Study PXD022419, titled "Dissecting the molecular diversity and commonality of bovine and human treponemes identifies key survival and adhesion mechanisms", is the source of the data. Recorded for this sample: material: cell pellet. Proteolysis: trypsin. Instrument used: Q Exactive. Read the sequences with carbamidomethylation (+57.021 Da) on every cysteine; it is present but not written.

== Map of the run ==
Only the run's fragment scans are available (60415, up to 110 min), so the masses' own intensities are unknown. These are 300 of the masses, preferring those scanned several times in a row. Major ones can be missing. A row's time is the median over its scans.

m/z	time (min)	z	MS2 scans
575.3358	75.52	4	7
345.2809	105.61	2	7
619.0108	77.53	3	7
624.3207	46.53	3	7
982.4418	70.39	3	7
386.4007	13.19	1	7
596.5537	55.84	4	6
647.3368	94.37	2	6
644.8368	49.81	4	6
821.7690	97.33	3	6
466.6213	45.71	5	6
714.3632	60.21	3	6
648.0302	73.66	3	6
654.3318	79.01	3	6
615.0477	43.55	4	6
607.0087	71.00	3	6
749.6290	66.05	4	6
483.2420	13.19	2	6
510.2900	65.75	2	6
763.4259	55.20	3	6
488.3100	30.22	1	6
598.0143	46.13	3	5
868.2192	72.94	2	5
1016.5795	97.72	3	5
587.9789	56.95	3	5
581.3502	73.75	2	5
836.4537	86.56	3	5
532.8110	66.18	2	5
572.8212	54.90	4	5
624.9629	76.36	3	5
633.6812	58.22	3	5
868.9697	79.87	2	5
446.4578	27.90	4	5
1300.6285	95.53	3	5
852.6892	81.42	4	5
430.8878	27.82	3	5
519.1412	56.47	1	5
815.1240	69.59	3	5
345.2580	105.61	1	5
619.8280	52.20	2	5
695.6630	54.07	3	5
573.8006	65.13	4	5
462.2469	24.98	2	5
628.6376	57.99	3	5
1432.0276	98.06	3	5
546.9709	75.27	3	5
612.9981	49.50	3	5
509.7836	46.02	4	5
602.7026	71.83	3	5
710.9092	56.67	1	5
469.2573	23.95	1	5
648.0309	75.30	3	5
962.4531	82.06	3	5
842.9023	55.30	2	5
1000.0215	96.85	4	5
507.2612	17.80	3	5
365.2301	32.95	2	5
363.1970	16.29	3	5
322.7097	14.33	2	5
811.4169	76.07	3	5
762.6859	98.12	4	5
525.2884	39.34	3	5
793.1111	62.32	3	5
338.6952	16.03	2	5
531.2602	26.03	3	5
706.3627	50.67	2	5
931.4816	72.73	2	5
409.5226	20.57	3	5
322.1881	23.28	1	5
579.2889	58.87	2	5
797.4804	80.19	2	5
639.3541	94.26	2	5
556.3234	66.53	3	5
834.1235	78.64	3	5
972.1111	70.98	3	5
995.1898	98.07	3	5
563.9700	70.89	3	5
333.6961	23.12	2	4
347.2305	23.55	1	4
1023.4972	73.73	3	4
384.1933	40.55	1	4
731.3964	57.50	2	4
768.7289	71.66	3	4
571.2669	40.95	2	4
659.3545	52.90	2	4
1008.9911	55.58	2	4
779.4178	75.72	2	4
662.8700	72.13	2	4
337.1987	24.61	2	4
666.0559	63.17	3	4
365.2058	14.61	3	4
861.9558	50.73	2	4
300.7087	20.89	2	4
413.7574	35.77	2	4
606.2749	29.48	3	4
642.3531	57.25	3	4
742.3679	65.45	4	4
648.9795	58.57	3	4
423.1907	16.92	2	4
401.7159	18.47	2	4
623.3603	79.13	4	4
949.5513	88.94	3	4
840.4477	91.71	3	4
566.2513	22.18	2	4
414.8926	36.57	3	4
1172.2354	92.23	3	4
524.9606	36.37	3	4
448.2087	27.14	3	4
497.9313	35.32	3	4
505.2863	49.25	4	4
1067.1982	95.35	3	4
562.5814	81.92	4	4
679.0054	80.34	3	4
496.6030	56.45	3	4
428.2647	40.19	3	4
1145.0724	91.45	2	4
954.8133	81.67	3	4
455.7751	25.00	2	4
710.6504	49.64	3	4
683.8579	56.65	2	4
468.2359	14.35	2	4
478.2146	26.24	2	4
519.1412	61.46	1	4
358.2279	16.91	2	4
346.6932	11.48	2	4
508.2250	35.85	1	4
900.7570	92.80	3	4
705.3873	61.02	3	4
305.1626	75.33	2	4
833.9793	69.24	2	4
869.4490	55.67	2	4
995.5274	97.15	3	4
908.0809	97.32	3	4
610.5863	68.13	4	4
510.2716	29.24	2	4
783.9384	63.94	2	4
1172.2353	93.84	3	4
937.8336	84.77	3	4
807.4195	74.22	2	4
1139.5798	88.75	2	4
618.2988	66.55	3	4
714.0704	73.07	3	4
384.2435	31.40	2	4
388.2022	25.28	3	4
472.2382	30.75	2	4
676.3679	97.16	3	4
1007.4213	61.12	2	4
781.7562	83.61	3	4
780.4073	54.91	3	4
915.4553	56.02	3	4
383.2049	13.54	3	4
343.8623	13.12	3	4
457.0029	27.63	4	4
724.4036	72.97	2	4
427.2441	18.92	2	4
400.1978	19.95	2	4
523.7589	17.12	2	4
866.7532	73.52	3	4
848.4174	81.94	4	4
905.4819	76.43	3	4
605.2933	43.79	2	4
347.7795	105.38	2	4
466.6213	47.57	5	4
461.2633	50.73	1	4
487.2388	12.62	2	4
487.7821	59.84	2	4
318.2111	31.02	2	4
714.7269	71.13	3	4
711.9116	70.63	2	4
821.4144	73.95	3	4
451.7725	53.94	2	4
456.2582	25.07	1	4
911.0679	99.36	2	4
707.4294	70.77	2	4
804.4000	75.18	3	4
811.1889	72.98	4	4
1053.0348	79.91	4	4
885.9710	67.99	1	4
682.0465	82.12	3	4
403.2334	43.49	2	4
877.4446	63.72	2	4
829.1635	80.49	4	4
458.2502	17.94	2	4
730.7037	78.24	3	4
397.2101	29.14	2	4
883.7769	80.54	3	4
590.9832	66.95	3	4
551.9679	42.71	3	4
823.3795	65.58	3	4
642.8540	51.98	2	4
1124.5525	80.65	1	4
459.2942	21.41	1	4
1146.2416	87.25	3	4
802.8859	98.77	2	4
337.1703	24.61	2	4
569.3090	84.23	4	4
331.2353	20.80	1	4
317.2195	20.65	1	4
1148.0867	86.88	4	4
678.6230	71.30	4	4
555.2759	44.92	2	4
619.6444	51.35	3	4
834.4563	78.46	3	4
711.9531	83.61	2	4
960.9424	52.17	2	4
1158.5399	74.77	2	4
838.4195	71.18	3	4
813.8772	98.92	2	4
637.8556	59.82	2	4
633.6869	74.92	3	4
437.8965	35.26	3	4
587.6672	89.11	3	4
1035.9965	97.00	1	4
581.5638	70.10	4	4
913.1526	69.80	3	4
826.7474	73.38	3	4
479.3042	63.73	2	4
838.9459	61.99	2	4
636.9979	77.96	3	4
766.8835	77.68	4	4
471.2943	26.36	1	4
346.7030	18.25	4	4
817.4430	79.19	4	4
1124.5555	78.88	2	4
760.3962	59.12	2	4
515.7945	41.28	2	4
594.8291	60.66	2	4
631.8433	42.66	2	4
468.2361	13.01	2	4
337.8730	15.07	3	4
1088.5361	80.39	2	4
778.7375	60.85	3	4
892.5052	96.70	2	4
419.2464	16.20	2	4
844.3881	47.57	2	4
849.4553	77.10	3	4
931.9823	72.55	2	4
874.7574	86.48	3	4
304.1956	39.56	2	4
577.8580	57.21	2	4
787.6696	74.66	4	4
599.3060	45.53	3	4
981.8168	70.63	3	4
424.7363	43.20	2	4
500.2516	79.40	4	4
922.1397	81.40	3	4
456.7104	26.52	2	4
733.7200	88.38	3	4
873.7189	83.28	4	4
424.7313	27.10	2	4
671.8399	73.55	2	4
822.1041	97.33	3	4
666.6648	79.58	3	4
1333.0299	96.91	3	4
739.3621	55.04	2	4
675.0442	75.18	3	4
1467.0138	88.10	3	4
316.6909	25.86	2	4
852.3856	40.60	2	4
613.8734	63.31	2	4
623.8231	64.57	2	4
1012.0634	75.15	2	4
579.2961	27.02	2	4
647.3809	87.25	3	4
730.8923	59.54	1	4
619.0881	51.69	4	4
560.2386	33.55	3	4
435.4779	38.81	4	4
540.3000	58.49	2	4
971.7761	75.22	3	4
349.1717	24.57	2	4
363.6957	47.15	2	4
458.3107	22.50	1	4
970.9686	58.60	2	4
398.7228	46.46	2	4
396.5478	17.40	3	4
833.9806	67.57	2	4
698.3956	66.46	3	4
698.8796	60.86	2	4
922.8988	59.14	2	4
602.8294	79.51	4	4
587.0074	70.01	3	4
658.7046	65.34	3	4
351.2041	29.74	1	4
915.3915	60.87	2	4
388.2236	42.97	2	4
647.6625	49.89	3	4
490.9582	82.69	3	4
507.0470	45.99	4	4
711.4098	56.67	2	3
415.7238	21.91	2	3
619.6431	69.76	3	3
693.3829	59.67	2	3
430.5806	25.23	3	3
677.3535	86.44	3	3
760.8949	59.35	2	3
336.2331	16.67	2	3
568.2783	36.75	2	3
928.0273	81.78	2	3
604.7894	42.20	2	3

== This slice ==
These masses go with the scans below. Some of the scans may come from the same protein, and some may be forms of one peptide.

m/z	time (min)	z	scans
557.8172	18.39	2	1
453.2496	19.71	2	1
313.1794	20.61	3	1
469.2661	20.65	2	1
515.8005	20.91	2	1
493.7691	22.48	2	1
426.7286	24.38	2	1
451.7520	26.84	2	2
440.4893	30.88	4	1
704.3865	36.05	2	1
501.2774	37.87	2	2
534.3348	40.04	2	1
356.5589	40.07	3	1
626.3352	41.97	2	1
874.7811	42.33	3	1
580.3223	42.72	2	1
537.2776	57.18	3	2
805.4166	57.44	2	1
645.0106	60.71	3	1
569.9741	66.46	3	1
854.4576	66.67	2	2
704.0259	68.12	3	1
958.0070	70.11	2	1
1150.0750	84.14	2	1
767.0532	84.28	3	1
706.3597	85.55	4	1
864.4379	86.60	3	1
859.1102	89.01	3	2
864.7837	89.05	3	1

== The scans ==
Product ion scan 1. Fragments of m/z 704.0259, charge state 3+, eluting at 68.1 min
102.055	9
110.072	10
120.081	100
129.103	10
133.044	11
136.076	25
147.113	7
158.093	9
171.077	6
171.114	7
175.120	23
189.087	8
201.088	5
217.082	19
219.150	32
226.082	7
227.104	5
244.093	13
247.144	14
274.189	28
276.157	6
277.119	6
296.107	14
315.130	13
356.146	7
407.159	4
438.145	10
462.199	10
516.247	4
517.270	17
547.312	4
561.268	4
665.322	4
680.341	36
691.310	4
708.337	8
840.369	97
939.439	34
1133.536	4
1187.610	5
First choice: TDTPEEIHEVDALITAVEK - tentative
From: Citrate lyase subunit beta (citE, A0A0B7GXI8, Treponema phagedenis), if the peptide is right
Annotated peaks: {"102.06": "immonium E", "110.07": "immonium H", "129.10": "y1-H2O+", "147.11": "y1+", "189.09": "a2+", "217.08": "b2+", "276.16": "y2+", "547.31": "y5+"}
Likely also present: FVAENFFENAVCYNEVR, charge 3, m/z 703.33; its peaks: y1+ 175.12, b2+ 247.14, y2+ 274.19, y4+ 517.27, b5+ 561.27, y5+ 680.34, b6+ 708.34, y6+ 840.37, y7+ 939.44

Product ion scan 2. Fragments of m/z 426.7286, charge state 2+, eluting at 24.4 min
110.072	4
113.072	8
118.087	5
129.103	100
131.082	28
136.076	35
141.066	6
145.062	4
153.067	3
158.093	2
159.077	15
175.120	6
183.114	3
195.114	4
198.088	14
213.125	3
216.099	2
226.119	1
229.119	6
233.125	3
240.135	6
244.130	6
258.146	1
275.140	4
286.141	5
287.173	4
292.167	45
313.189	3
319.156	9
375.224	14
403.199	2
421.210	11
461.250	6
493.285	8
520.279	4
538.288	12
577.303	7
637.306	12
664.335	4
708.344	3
First choice: ASGVYKEV - firm
From: Citrate lyase subunit beta (citE, A0A0B7GXI8, Treponema phagedenis)
Annotated peaks: {"118.09": "y1+", "131.08": "a2+", "136.08": "immonium Y", "141.07": "b2-H2O+", "159.08": "b2+", "198.09": "b3-H2O+", "216.10": "b3+", "226.12": "internal-SGV-H2O", "229.12": "y2-H2O+", "244.13": "internal-SGV", "375.22": "y3+", "403.20": "internal-YKE-H2O", "421.21": "internal-YKE", "520.28": "y4-H2O+", "538.29": "y4+"}

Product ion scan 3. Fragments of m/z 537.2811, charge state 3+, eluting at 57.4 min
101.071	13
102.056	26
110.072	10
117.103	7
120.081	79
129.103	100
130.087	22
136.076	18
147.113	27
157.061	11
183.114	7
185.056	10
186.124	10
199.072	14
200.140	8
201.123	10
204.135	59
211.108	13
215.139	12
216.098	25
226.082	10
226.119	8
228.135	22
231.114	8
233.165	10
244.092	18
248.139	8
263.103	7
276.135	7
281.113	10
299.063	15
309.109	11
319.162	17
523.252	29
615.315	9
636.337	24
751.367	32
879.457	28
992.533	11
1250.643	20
First choice: NEVQFIKDLGFDGK - firm
From: Citrate lyase subunit beta (citE, A0A0B7GXI8, Treponema phagedenis)
Annotated peaks: {"101.07": "immonium Q", "102.06": "immonium E", "120.08": "immonium F", "129.10": "y1-H2O+", "130.09": "y1-NH3+", "147.11": "y1+", "186.12": "y2-H2O+", "200.14": "internal-VQ-CO", "204.14": "y2+", "216.10": "a2+", "226.08": "b2-H2O+", "228.14": "internal-VQ", "244.09": "b2+", "248.14": "internal-QF-CO", "263.10": "internal-FD", "276.14": "internal-QF", "319.16": "y3+", "523.25": "y5+", "636.34": "y6+", "751.37": "y7+", "879.46": "y8+", "1250.64": "y11-NH3+"}

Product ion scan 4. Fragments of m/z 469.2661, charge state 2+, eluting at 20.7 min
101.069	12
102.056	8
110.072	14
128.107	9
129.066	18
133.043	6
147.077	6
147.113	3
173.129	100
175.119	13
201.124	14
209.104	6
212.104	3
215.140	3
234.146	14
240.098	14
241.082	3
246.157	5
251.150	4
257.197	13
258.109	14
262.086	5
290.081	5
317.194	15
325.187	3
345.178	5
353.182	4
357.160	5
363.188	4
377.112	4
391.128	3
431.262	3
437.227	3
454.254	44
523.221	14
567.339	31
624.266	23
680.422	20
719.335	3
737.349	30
First choice: EQILHAAR - firm
From: Citrate lyase subunit beta (citE, A0A0B7GXI8, Treponema phagedenis)
Annotated peaks: {"102.06": "a1+", "110.07": "immonium H", "175.12": "y1+", "240.10": "b2-H2O+", "241.08": "b2-NH3+", "246.16": "y2+", "258.11": "b2+", "317.19": "y3+", "353.18": "b3-H2O+", "437.23": "y4-NH3+", "454.25": "y4+", "567.34": "y5+", "680.42": "y6+"}
Likely also present: TVLTCESK, charge 2, m/z 469.24; its peaks: y1+ 147.11, b2+ 201.12, y2+ 234.15, y3+ 363.19, y4+ 523.22, y5+ 624.27, y6+ 737.35

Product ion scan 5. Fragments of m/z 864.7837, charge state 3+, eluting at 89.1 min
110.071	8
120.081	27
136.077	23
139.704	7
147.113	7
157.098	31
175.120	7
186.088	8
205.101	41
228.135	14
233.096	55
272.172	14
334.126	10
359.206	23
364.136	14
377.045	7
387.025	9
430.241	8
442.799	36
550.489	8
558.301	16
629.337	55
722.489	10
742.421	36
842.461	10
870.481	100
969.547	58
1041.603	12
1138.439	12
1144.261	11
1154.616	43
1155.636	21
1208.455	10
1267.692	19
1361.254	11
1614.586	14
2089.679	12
First choice: TMMM[Oxidation]AAIESATGIINAVQIAQASPR isolated at M+1 - good
From: Citrate lyase subunit beta (citE, A0A0B7GXI8, Treponema phagedenis)
Annotated peaks: {"175.12": "y1+", "186.09": "internal-NA", "205.10": "a2+", "228.14": "internal-IN", "233.10": "b2+", "272.17": "y2+", "359.21": "y3+", "364.14": "b3+", "430.24": "y4+", "558.30": "y5+", "629.34": "y6+", "742.42": "y7+", "870.48": "y8+", "969.55": "y9+"}

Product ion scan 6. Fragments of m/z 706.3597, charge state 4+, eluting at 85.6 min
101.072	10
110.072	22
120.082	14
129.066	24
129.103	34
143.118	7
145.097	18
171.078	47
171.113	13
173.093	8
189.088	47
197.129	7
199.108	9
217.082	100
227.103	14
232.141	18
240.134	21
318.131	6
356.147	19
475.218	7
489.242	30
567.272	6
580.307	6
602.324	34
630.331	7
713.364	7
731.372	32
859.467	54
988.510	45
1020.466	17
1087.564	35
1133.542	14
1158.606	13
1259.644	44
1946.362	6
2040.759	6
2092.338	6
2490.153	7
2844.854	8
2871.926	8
First choice: TDTPEEIHEVDALITAVEKEIGAEGR - good
From: Citrate lyase subunit beta (citE, A0A0B7GXI8, Treponema phagedenis)
Annotated peaks: {"101.07": "internal-GA-CO", "110.07": "immonium H", "129.07": "internal-GA", "143.12": "internal-AV-CO", "145.10": "internal-TA-CO", "171.11": "internal-AV", "173.09": "internal-TA", "189.09": "a2+", "199.11": "internal-TP", "217.08": "b2+", "227.10": "internal-PE", "232.14": "y2+", "318.13": "b3+", "356.15": "internal-PEE", "489.24": "y5+", "602.32": "y6+", "630.33": "y12++", "713.36": "y7-H2O+", "731.37": "y7+", "859.47": "y8+", "988.51": "y9+", "1087.56": "y10+", "1158.61": "y11+", "1259.64": "y12+"}

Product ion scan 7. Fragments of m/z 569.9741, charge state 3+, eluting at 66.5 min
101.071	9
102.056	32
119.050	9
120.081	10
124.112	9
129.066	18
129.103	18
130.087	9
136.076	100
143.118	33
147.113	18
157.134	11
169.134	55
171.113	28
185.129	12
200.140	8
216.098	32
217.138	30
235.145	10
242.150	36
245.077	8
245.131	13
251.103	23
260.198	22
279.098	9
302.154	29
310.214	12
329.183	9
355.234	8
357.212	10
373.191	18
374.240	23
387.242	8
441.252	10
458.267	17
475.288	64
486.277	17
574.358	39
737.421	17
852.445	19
First choice: LMGIALGAEDYVTNLK - firm
From: Citrate lyase subunit beta (citE, A0A0B7GXI8, Treponema phagedenis)
Annotated peaks: {"101.07": "internal-GA-CO", "102.06": "immonium E", "129.07": "internal-GA", "129.10": "y1-H2O+", "130.09": "y1-NH3+", "136.08": "immonium Y", "143.12": "internal-GI-CO", "147.11": "y1+", "157.13": "internal-IA-CO", "171.11": "internal-GI", "185.13": "internal-IA", "216.10": "internal-TN", "217.14": "a2+", "242.15": "internal-GIA", "245.08": "internal-ED", "245.13": "b2+", "251.10": "internal-DY-CO", "260.20": "y2+", "279.10": "internal-DY", "302.15": "b3+", "329.18": "internal-TNL", "355.23": "internal-GIAL", "357.21": "y3-NH3+", "373.19": "internal-MGIA", "374.24": "y3+", "458.27": "y4-NH3+", "475.29": "y4+", "486.28": "b5+", "574.36": "y5+", "737.42": "y6+", "852.45": "y7+"}

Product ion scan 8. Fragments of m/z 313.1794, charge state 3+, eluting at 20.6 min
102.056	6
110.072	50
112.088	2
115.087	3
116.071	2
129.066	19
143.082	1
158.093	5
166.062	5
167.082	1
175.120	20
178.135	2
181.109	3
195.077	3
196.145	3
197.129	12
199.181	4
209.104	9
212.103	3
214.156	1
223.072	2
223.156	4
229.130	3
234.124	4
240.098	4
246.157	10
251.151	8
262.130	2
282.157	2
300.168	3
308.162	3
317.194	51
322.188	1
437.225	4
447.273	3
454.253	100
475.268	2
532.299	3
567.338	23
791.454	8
Same neutral mass as scan 4, at another charge and at about the same time. The peaks in common include scan 4's y1+, y2+, y3+, y4+ and y5+.
First choice: EQILHAAR - firm
From: Citrate lyase subunit beta (citE, A0A0B7GXI8, Treponema phagedenis)
Annotated peaks: {"102.06": "a1+", "110.07": "immonium H", "112.09": "immonium R-NH3", "115.09": "internal-AA-CO", "143.08": "internal-AA", "158.09": "y1-NH3+", "175.12": "y1+", "181.11": "internal-HA-CO", "209.10": "internal-HA", "223.16": "internal-LH-CO", "229.13": "y2-NH3+", "240.10": "b2-H2O+", "246.16": "y2+", "251.15": "internal-LH", "300.17": "y3-NH3+", "317.19": "y3+", "322.19": "internal-LHA", "437.23": "y4-NH3+", "454.25": "y4+", "567.34": "y5+", "791.45": "y7-NH3+"}

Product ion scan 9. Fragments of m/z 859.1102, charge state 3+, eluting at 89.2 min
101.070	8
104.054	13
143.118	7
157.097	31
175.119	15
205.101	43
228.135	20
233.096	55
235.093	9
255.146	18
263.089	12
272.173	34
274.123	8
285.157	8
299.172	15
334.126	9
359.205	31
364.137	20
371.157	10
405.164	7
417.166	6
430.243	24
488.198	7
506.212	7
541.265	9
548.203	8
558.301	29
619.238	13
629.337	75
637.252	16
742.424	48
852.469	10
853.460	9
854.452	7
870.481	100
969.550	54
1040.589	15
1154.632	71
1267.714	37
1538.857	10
First choice: TMMMAAIESATGIINAVQIAQASPR - firm
From: Citrate lyase subunit beta (citE, A0A0B7GXI8, Treponema phagedenis)
Annotated peaks: {"101.07": "immonium Q", "104.05": "immonium M", "175.12": "y1+", "205.10": "a2+", "228.14": "internal-IN", "233.10": "b2+", "235.09": "internal-MM-CO", "255.15": "y2-NH3+", "263.09": "internal-MM", "272.17": "y2+", "274.12": "internal-MAA", "285.16": "internal-NAV", "299.17": "internal-INA", "334.13": "internal-MMA", "359.21": "y3+", "364.14": "b3+", "405.16": "internal-MMAA", "430.24": "y4+", "548.20": "b5-H2O+", "558.30": "y5+", "619.24": "b6-H2O+", "629.34": "y6+", "637.25": "b6+", "742.42": "y7+", "852.47": "y8-H2O+", "853.46": "y8-NH3+", "870.48": "y8+", "969.55": "y9+", "1040.59": "y10+", "1154.63": "y11+", "1267.71": "y12+", "1538.86": "y15+"}

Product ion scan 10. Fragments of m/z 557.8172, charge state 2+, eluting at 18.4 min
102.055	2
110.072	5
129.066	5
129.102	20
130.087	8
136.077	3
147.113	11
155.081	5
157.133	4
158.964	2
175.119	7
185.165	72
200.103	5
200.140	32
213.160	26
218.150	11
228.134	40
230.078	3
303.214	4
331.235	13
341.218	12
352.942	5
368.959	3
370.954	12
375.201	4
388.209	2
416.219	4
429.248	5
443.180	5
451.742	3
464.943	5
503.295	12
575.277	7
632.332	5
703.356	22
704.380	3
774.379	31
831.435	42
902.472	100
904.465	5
First choice: VIAGAAEAERK - firm
From: Citrate lyase subunit beta (citE, A0A0B7GXI8, Treponema phagedenis)
Annotated peaks: {"102.06": "immonium E", "129.07": "internal-AG", "129.10": "y1-H2O+", "130.09": "y1-NH3+", "147.11": "y1+", "185.17": "a2+", "200.10": "internal-AGA", "213.16": "b2+", "303.21": "y2+", "341.22": "b4+", "416.22": "y8++", "451.74": "y9++", "503.30": "y4+", "632.33": "y5+", "831.44": "y8+", "902.47": "y9+"}

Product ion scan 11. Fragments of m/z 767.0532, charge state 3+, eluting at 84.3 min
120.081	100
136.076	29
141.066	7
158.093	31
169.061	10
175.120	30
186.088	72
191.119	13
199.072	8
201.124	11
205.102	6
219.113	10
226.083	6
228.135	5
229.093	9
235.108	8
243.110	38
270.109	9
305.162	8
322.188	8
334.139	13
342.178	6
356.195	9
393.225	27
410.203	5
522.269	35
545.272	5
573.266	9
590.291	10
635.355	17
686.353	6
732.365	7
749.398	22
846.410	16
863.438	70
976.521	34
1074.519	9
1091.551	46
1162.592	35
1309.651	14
First choice: NAGLYALDTAFADINNIEAFR - firm
From: Citrate lyase subunit beta (citE, A0A0B7GXI8, Treponema phagedenis)
Annotated peaks: {"120.08": "immonium F", "136.08": "immonium Y", "158.09": "a2+", "169.06": "b2-NH3+", "175.12": "y1+", "186.09": "b2+", "191.12": "internal-AF-CO", "219.11": "internal-AF", "226.08": "b3-NH3+", "228.14": "internal-IN", "229.09": "internal-NN", "235.11": "internal-YA", "243.11": "b3+", "305.16": "y2-NH3+", "322.19": "y2+", "334.14": "internal-FAD", "342.18": "internal-INN", "356.20": "b4+", "393.23": "y3+", "522.27": "y4+", "573.27": "b6-NH3+", "590.29": "b6+", "635.36": "y5+", "686.35": "b7-NH3+", "732.37": "y6-NH3+", "749.40": "y6+", "846.41": "y7-NH3+", "863.44": "y7+", "976.52": "y8+", "1074.52": "y9-NH3+", "1091.55": "y9+", "1162.59": "y10+", "1309.65": "y11+"}

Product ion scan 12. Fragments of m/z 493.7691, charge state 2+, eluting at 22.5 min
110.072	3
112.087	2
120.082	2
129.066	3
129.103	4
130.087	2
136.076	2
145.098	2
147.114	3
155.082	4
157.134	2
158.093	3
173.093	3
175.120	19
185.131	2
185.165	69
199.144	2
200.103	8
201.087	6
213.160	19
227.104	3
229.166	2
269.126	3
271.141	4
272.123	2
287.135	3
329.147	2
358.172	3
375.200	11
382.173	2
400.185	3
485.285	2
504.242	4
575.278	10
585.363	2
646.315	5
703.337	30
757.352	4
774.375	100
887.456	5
Compared with scan 10, this peptide measures about 128.10 Da lighter. The peaks in common include scan 10's b2+. Moved by the same mass: scan 10's y2+ to 175.12 (y1+ here), y4+ to 375.20 (y3+ here), y5+ to 504.24 (y4+ here), y8+ to 703.34 (y7+ here), y9+ to 774.38 (y8+ here).
First choice: VIAGAAEAER - firm
From: Citrate lyase subunit beta (citE, A0A0B7GXI8, Treponema phagedenis)
Annotated peaks: {"112.09": "immonium R-NH3", "129.07": "internal-AG", "158.09": "y1-NH3+", "173.09": "internal-AE-CO", "175.12": "y1+", "185.17": "a2+", "200.10": "internal-AGA", "201.09": "internal-AE", "213.16": "b2+", "271.14": "internal-AGAA", "272.12": "internal-AAE", "287.14": "y2-NH3+", "329.15": "internal-GAAE", "358.17": "y3-NH3+", "375.20": "y3+", "504.24": "y4+", "575.28": "y5+", "646.32": "y6+", "703.34": "y7+", "757.35": "y8-NH3+", "774.38": "y8+", "887.46": "y9+"}

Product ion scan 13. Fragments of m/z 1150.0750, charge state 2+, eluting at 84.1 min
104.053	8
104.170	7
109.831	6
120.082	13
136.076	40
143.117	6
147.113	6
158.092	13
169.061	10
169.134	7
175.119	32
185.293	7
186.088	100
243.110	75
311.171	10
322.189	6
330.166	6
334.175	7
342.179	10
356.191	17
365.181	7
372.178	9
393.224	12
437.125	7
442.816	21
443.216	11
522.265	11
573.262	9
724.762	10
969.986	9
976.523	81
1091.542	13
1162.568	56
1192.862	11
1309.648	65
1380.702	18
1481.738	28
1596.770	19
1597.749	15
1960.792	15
Same neutral mass as scan 11, in a different charge state and at about the same time. Recurring here: that scan's y1+, y2+, y3+, y4+, y8+, y9+, y10+ and y11+.
First choice: NAGLYALDTAFADINNIEAFR - firm
From: Citrate lyase subunit beta (citE, A0A0B7GXI8, Treponema phagedenis)
Annotated peaks: {"120.08": "immonium F", "136.08": "immonium Y", "158.09": "a2+", "169.06": "b2-NH3+", "175.12": "y1+", "186.09": "b2+", "243.11": "b3+", "322.19": "y2+", "330.17": "internal-LDT", "334.18": "internal-GLY", "342.18": "internal-INN", "356.19": "b4+", "393.22": "y3+", "522.27": "y4+", "573.26": "b6-NH3+", "976.52": "y8+", "1091.54": "y9+", "1162.57": "y10+", "1309.65": "y11+", "1380.70": "y12+", "1481.74": "y13+", "1596.77": "y14+"}

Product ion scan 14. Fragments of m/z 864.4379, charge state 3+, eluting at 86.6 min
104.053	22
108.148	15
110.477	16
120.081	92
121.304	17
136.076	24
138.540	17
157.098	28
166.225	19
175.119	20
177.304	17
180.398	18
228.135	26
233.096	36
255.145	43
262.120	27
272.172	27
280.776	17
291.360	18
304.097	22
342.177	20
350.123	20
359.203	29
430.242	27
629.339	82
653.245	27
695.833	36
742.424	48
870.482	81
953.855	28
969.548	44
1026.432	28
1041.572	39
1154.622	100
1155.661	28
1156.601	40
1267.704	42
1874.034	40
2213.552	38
Compared with scan 9, this peptide measures about 15.98 Da heavier. Shared peaks include that scan's y3+, y4+, y6+, y7+, y8+, y9+, y11+ and y12+. Moved by the same mass: that scan's b6+ to 653.25.
First choice: TMMM[Oxidation]AAIESATGIINAVQIAQASPR - fair or TMM[Oxidation]MAAIESATGIINAVQIAQASPR - speculative
The peaks do not settle the modification site.
From: Citrate lyase subunit beta (citE, A0A0B7GXI8, Treponema phagedenis)
Annotated peaks, taking the likeliest candidate: {"104.05": "immonium M", "175.12": "y1+", "228.14": "internal-IN", "233.10": "b2+", "255.15": "y2-NH3+", "272.17": "y2+", "342.18": "y3-NH3+", "350.12": "internal-MM[Oxidation]A", "359.20": "y3+", "430.24": "y4+", "629.34": "y6+", "653.25": "b6+", "742.42": "y7+", "870.48": "y8+", "969.55": "y9+", "1154.62": "y11+", "1267.70": "y12+"}

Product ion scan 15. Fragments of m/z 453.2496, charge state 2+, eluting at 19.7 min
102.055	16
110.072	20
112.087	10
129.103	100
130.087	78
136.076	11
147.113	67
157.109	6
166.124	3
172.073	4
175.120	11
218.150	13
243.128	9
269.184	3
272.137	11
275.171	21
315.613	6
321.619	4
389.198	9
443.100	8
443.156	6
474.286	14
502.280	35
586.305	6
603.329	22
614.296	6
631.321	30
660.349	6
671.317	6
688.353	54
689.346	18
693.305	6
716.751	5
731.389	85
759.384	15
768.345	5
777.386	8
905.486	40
First choice: RMTLEGAK - firm
From: Pyridine nucleotide-disulfide oxidoreductase (TPHV1_200039, A0A0B7GSX9, Treponema phagedenis)
Annotated peaks: {"102.06": "immonium E", "112.09": "immonium R-NH3", "129.10": "y1-H2O+", "130.09": "y1-NH3+", "147.11": "y1+", "218.15": "y2+", "243.13": "b4-NH3++", "275.17": "y3+", "389.20": "b3+", "474.29": "a4+", "502.28": "b4+", "603.33": "a5+", "614.30": "b5-NH3+", "631.32": "b5+", "660.35": "a6+", "671.32": "b6-NH3+", "688.35": "b6+", "731.39": "a7+", "759.38": "b7+", "905.49": "precursor+"}

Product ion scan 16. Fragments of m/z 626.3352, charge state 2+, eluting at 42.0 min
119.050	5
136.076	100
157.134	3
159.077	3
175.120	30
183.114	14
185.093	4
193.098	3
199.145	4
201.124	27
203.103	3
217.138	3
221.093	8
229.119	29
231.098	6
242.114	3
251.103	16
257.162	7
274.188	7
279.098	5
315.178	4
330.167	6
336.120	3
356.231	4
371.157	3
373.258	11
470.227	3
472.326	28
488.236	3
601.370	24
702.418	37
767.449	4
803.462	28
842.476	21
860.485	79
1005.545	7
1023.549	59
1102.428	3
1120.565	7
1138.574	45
First choice: IDYGTTEVVVR - firm
From: Citrate lyase subunit beta (citE, A0A0B7GXI8, Treponema phagedenis)
Annotated peaks: {"136.08": "immonium Y", "159.08": "internal-GT", "175.12": "y1+", "185.09": "internal-TT-H2O", "193.10": "internal-YG-CO", "199.15": "internal-VV", "201.12": "a2+", "203.10": "internal-TT", "221.09": "internal-YG", "229.12": "b2+", "231.10": "internal-TE", "251.10": "internal-DY-CO", "257.16": "y2-NH3+", "274.19": "y2+", "279.10": "internal-DY", "330.17": "internal-TEV", "336.12": "internal-DYG", "356.23": "y3-NH3+", "373.26": "y3+", "472.33": "y4+", "601.37": "y5+", "702.42": "y6+", "803.46": "y7+", "842.48": "y8-H2O+", "860.49": "y8+", "1005.55": "y9-H2O+", "1023.55": "y9+", "1120.57": "y10-H2O+", "1138.57": "y10+"}

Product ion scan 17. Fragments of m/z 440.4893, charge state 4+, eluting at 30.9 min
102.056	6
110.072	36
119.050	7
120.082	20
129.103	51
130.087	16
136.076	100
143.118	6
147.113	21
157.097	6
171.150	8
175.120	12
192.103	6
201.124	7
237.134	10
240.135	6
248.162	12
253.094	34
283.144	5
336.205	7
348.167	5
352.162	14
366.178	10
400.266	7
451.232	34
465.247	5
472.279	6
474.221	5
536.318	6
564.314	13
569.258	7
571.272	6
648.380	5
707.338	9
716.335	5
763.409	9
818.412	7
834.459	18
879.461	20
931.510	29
First choice: VVHDIYTPSEKEITK - firm
From: Citrate lyase subunit beta (citE, A0A0B7GXI8, Treponema phagedenis)
Annotated peaks: {"102.06": "immonium E", "110.07": "immonium H", "129.10": "y1-H2O+", "130.09": "y1-NH3+", "136.08": "immonium Y", "147.11": "y1+", "171.15": "a2+", "237.13": "y4-NH3++", "248.16": "y2+", "253.09": "internal-HD", "336.21": "b3+", "352.16": "internal-VHD", "366.18": "internal-HDI", "451.23": "b4+", "465.25": "internal-VHDI", "472.28": "y4-H2O+", "474.22": "internal-SEKE", "536.32": "a5+", "564.31": "b5+", "571.27": "internal-PSEKE", "834.46": "y7+", "931.51": "y8+"}

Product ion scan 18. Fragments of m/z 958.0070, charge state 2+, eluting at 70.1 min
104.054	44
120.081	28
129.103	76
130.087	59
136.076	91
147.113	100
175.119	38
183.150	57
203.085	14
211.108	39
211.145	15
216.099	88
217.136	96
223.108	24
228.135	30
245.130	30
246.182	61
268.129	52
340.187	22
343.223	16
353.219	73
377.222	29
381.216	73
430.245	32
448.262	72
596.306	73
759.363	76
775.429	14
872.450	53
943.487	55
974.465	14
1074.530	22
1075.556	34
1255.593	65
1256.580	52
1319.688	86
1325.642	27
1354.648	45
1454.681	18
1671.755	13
First choice: IN[Ammonia-loss]GLNTPFGKDDVIAMVK - fair
From: Citrate lyase subunit beta (citE, A0A0B7GXI8, Treponema phagedenis), if the peptide is right
Annotated peaks: {"104.05": "immonium M", "120.08": "immonium F", "129.10": "y1-H2O+", "130.09": "y1-NH3+", "147.11": "y1+", "203.09": "internal-AM", "211.11": "b2+", "216.10": "internal-NT", "228.14": "internal-LN", "245.13": "internal-PF", "246.18": "y2+", "268.13": "b3+", "353.22": "a4+", "377.22": "y3+", "381.22": "b4+", "430.25": "internal-PFGK", "448.26": "y4+", "596.31": "b6+", "775.43": "y7+", "872.45": "y8-H2O+", "1255.59": "b12+", "1319.69": "y12+", "1354.65": "b13+"}

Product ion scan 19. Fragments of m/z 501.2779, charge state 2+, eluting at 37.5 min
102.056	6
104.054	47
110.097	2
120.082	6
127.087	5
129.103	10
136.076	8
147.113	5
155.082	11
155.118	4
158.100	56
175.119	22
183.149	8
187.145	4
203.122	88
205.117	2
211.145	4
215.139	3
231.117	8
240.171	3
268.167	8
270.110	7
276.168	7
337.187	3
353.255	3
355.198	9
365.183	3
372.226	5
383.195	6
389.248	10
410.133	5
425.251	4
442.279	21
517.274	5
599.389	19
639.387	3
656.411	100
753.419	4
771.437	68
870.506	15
First choice: MVDGPIITR - firm
From: Citrate lyase subunit beta (citE, A0A0B7GXI8, Treponema phagedenis)
Annotated peaks: {"104.05": "immonium M", "127.09": "internal-GP-CO", "155.08": "internal-GP", "175.12": "y1+", "183.15": "internal-PI-CO", "187.15": "internal-IT-CO", "203.12": "a2+", "211.15": "internal-PI", "215.14": "internal-IT", "231.12": "b2+", "268.17": "internal-GPI", "270.11": "internal-DGP", "276.17": "y2+", "372.23": "y3-NH3+", "383.20": "internal-DGPI", "389.25": "y3+", "599.39": "y5+", "639.39": "y6-NH3+", "656.41": "y6+", "771.44": "y7+", "870.51": "y8+"}

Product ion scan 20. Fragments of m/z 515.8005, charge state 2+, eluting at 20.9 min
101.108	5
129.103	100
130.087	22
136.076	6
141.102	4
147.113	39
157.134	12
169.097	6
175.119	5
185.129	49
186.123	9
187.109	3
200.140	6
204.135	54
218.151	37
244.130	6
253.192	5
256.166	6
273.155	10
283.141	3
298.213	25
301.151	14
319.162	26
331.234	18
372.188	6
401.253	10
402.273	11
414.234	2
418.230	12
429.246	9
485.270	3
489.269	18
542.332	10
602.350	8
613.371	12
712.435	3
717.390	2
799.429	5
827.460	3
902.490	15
First choice: KGSGVIAVDGK - firm
From: Citrate lyase subunit beta (citE, A0A0B7GXI8, Treponema phagedenis)
Annotated peaks: {"101.11": "a1+", "129.10": "y1-H2O+", "130.09": "y1-NH3+", "147.11": "y1+", "157.13": "internal-IA-CO", "169.10": "b2-NH3+", "185.13": "internal-IA", "186.12": "b2+", "187.11": "y2-NH3+", "204.14": "y2+", "244.13": "internal-SGV", "273.16": "b3+", "301.15": "y3-H2O+", "319.16": "y3+", "401.25": "a5+", "414.23": "b9++", "418.23": "y4+", "429.25": "b5+", "489.27": "y5+", "542.33": "b6+", "602.35": "y6+", "613.37": "b7+", "712.44": "b8+", "827.46": "b9+", "902.49": "y10+"}

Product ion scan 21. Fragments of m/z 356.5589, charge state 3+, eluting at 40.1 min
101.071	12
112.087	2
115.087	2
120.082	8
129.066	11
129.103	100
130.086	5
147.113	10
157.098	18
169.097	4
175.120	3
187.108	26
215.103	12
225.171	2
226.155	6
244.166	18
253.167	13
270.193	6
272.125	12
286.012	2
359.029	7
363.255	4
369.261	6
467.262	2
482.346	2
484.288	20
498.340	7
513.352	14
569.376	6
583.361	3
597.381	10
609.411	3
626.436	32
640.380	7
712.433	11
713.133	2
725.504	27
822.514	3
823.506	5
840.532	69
First choice: AGVDVIRLPK - firm
From: Citrate lyase subunit beta (citE, A0A0B7GXI8, Treponema phagedenis)
Annotated peaks: {"101.07": "a2+", "112.09": "immonium R-NH3", "129.07": "b2+", "129.10": "y1-H2O+", "130.09": "y1-NH3+", "147.11": "y1+", "157.10": "internal-GV", "187.11": "internal-VD-CO", "215.10": "internal-VD", "226.16": "y2-H2O+", "244.17": "y2+", "270.19": "internal-IR", "272.13": "internal-GVD", "363.26": "y6++", "369.26": "internal-VIR", "482.35": "internal-VIRL", "484.29": "internal-DVIR", "513.35": "y4+", "609.41": "y5-NH3+", "626.44": "y5+", "725.50": "y6+", "822.51": "y7-H2O+", "823.51": "y7-NH3+", "840.53": "y7+"}

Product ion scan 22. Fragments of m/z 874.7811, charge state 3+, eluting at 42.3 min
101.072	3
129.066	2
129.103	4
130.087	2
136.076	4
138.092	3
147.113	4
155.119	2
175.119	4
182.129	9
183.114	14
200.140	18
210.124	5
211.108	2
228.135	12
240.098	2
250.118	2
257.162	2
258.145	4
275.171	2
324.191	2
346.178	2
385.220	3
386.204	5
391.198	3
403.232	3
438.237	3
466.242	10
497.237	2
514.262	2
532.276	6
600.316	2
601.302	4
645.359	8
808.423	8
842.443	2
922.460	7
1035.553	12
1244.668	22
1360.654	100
First choice: unassigned

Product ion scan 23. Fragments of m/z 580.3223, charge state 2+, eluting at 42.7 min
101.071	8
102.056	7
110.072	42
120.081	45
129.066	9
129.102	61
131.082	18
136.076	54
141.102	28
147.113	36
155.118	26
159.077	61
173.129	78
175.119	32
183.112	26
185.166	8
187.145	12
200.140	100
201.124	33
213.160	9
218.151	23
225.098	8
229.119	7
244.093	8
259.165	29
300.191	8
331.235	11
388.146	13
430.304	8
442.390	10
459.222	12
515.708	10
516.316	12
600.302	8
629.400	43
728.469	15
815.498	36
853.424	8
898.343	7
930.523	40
First choice: TGADSVLIVER - firm
From: Pyridine nucleotide-disulfide oxidoreductase (TPHV1_200039, A0A0B7GSX9, Treponema phagedenis)
Annotated peaks: {"102.06": "immonium E", "131.08": "a2+", "159.08": "b2+", "175.12": "y1+", "244.09": "internal-GAD", "300.19": "internal-SVL", "516.32": "y4+", "629.40": "y5+", "728.47": "y6+", "815.50": "y7+", "930.52": "y8+"}

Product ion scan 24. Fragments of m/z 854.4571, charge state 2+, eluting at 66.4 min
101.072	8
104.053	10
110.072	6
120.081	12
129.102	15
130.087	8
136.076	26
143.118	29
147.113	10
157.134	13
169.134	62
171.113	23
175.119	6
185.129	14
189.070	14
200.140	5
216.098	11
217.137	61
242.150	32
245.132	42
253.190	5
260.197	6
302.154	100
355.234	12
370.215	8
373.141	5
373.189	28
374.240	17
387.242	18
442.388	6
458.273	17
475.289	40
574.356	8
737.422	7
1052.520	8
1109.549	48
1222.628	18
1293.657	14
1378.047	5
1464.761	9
Same neutral mass as scan 7, at another charge and at about the same time. Recurring here: scan 7's b2+, b3+, y1+, y2+, y3+, y4+, y5+ and y6+.
First choice: LMGIALGAEDYVTNLK - firm
From: Citrate lyase subunit beta (citE, A0A0B7GXI8, Treponema phagedenis)
Annotated peaks: {"104.05": "immonium M", "129.10": "y1-H2O+", "130.09": "y1-NH3+", "136.08": "immonium Y", "143.12": "internal-GI-CO", "147.11": "y1+", "157.13": "internal-IA-CO", "171.11": "internal-GI", "185.13": "internal-IA", "189.07": "internal-MG", "216.10": "internal-TN", "217.14": "a2+", "242.15": "internal-GIA", "245.13": "b2+", "260.20": "y2+", "302.15": "b3+", "355.23": "internal-GIAL", "373.19": "internal-MGIA", "374.24": "y3+", "475.29": "y4+", "574.36": "y5+", "737.42": "y6+", "1052.52": "y9+", "1109.55": "y10+", "1222.63": "y11+"}

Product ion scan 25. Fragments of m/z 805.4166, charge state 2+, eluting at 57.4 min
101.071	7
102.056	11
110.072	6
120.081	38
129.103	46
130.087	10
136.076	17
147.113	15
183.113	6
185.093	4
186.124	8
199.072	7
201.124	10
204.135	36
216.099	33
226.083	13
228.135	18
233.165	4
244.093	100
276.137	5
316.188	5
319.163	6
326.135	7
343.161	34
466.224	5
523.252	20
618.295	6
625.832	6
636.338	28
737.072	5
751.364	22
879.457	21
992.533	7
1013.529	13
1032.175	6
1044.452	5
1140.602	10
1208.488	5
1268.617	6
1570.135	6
The same neutral mass as scan 3, at another charge and at about the same time. Shared peaks include that scan's b2+, y1+, y2+, y3+, y5+, y6+, y7+ and y8+.
First choice: NEVQFIKDLGFDGK - firm
From: Citrate lyase subunit beta (citE, A0A0B7GXI8, Treponema phagedenis)
Annotated peaks: {"101.07": "immonium Q", "102.06": "immonium E", "120.08": "immonium F", "129.10": "y1-H2O+", "130.09": "y1-NH3+", "147.11": "y1+", "186.12": "y2-H2O+", "204.14": "y2+", "216.10": "a2+", "226.08": "b2-H2O+", "228.14": "internal-VQ", "244.09": "b2+", "276.14": "internal-QF", "319.16": "y3+", "326.14": "b3-NH3+", "343.16": "b3+", "466.22": "y4+", "523.25": "y5+", "618.30": "b5+", "625.83": "y11-NH3++", "636.34": "y6+", "751.36": "y7+", "879.46": "y8+", "992.53": "y9+"}

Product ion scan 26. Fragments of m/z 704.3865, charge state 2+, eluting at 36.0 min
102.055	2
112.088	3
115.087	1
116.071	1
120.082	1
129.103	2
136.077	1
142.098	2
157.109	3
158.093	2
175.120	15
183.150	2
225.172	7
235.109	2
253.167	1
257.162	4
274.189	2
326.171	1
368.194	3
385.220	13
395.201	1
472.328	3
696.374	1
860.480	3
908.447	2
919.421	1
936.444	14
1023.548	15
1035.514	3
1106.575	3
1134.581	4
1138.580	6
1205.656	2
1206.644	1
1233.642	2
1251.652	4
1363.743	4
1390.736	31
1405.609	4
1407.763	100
Compared with scan 16, this peptide measures about 156.10 Da heavier. Recurring here: scan 16's y1+, y2+, y4+, y8+, y9+ and y10+. Shifted by that mass: scan 16's b2+ to 385.22 (b3+ here).
First choice: RIDYGTTEVVVR - firm
From: Citrate lyase subunit beta (citE, A0A0B7GXI8, Treponema phagedenis)
Annotated peaks: {"102.06": "immonium E", "112.09": "immonium R-NH3", "136.08": "immonium Y", "157.11": "y1-H2O+", "158.09": "y1-NH3+", "175.12": "y1+", "253.17": "b2-NH3+", "257.16": "y2-NH3+", "274.19": "y2+", "368.19": "b3-NH3+", "385.22": "b3+", "395.20": "b7-H2O++", "472.33": "y4+", "860.48": "y8+", "908.45": "a8+", "919.42": "b8-NH3+", "936.44": "b8+", "1023.55": "y9+", "1035.51": "b9+", "1134.58": "b10+", "1138.58": "y10+", "1205.66": "a11+", "1233.64": "b11+", "1251.65": "y11+", "1407.76": "precursor+"}

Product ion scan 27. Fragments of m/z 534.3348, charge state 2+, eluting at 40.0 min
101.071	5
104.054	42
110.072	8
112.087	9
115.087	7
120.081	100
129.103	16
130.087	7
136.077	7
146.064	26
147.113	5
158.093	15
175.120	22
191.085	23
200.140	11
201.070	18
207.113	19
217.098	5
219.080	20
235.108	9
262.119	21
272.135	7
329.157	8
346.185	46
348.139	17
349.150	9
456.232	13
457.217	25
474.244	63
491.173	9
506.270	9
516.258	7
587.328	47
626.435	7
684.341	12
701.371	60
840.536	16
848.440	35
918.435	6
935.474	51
Same neutral mass as scan 21, at another charge and at about the same time. Shared peaks include that scan's y1+, y5+ and y7+.
First choice: AGVDVIRLPK - good
From: Citrate lyase subunit beta (citE, A0A0B7GXI8, Treponema phagedenis)
Annotated peaks: {"101.07": "a2+", "112.09": "immonium R-NH3", "129.10": "y1-H2O+", "130.09": "y1-NH3+", "147.11": "y1+", "200.14": "a3+", "626.44": "y5+", "840.54": "y7+"}
Likely also present: MSFNIQGGGR, charge 2, m/z 533.76; its peaks: y1+ 175.12, b2+ 219.08, y4+ 346.19, y5+ 474.24, y6+ 587.33, y7+ 701.37, y8+ 848.44, y9+ 935.47

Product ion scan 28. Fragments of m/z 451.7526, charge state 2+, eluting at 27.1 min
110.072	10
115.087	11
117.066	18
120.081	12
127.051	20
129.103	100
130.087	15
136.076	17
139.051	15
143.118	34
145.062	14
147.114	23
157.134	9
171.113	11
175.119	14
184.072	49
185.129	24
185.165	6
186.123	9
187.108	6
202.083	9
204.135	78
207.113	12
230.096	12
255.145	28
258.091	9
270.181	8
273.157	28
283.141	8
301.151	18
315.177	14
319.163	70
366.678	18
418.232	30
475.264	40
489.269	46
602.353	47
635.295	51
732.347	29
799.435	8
Relative to scan 20, the neutral mass is about 128.10 Da lighter. The peaks in common include that scan's y1+, y2+, y3+, y4+, y5+ and y6+. Moved by the same mass: scan 20's b3+ to 145.06 (b2+ here), b5+ to 301.15 (b4+ here).
First choice: GSGVIAVDGK - firm
From: Citrate lyase subunit beta (citE, A0A0B7GXI8, Treponema phagedenis)
Annotated peaks: {"117.07": "a2+", "127.05": "b2-H2O+", "129.10": "y1-H2O+", "130.09": "y1-NH3+", "143.12": "internal-AV-CO", "145.06": "b2+", "147.11": "y1+", "157.13": "internal-IA-CO", "171.11": "internal-AV", "184.07": "b3-H2O+", "185.13": "internal-IA", "186.12": "y2-H2O+", "187.11": "y2-NH3+", "202.08": "b3+", "204.14": "y2+", "270.18": "internal-GVI", "273.16": "a4+", "283.14": "b4-H2O+", "301.15": "b4+", "319.16": "y3+", "418.23": "y4+", "489.27": "y5+", "602.35": "y6+"}

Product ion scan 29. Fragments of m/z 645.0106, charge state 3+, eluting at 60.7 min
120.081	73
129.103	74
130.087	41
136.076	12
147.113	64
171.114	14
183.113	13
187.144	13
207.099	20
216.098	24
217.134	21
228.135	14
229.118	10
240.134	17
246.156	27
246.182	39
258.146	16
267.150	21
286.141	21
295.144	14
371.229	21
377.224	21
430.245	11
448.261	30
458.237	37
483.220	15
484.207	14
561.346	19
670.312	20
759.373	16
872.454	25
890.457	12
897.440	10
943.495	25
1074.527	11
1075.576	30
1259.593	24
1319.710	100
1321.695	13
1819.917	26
First choice: IN[Deamidated]GLNTPFGKDDVIAMVK - good
From: Citrate lyase subunit beta (citE, A0A0B7GXI8, Treponema phagedenis)
Annotated peaks: {"120.08": "immonium F", "129.10": "y1-H2O+", "130.09": "y1-NH3+", "147.11": "y1+", "171.11": "internal-GL", "216.10": "internal-NT", "228.14": "internal-LN", "229.12": "b2+", "246.18": "y2+", "258.15": "a3+", "286.14": "b3+", "377.22": "y3+", "430.25": "internal-PFGK", "448.26": "y4+", "561.35": "y5+", "759.37": "y14-NH3++", "872.45": "y8-H2O+", "890.46": "y8+", "897.44": "b9-H2O+", "1075.58": "y10+", "1319.71": "y12+", "1819.92": "y17+"}

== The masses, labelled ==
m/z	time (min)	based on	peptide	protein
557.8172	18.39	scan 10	VIAGAAEAERK	citE
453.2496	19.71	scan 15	RMTLEGAK	Pyridine nucleotide-disulfide oxidoreductase (A0A0B7GSX9)
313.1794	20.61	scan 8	EQILHAAR	citE
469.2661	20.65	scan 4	EQILHAAR	citE
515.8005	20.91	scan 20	KGSGVIAVDGK	citE
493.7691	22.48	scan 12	VIAGAAEAER	citE
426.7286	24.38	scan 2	ASGVYKEV	citE
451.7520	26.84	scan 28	GSGVIAVDGK	citE
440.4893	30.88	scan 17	VVHDIYTPSEKEITK	citE
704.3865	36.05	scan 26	RIDYGTTEVVVR	citE
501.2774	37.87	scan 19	MVDGPIITR	citE
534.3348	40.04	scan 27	AGVDVIRLPK	citE
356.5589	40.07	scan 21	AGVDVIRLPK	citE
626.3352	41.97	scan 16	IDYGTTEVVVR	citE
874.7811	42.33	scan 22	unknown	-
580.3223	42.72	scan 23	TGADSVLIVER	Pyridine nucleotide-disulfide oxidoreductase (A0A0B7GSX9)
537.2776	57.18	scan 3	NEVQFIKDLGFDGK	citE
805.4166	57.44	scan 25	NEVQFIKDLGFDGK	citE
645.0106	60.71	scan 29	IN[Deamidated]GLNTPFGKDDVIAMVK	citE
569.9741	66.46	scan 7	LMGIALGAEDYVTNLK	citE
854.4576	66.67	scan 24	LMGIALGAEDYVTNLK	citE
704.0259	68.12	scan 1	TDTPEEIHEVDALITAVEK (uncertain)	citE, if the peptide is right
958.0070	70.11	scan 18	IN[Ammonia-loss]GLNTPFGKDDVIAMVK (uncertain)	citE, if the peptide is right
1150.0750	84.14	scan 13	NAGLYALDTAFADINNIEAFR	citE
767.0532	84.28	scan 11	NAGLYALDTAFADINNIEAFR	citE
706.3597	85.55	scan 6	TDTPEEIHEVDALITAVEKEIGAEGR	citE
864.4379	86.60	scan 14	TMMM[Oxidation]AAIESATGIINAVQIAQASPR (site uncertain)	citE
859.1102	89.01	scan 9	TMMMAAIESATGIINAVQIAQASPR	citE
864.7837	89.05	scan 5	TMMM[Oxidation]AAIESATGIINAVQIAQASPR isolated at M+1	citE

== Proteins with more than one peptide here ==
- Scans 2, 3, 4, 5, 6, 7, 8, 9, 10, 11, 12, 13, 14, 16, 17, 19, 20, 21, 24, 25, 26, 27, 28 and 29: 17 peptides of Citrate lyase subunit beta (citE, A0A0B7GXI8, Treponema phagedenis). These scans cover residues 59-165, 180-222, 232-246, 250-279 and 289-296 of its 296 residues. Scans 1 and 18 may belong here too.
- Scans 15 and 23: 2 peptides of Pyridine nucleotide-disulfide oxidoreductase (TPHV1_200039, A0A0B7GSX9, Treponema phagedenis). These scans cover residues 24-34 and 170-177 of its 423 residues.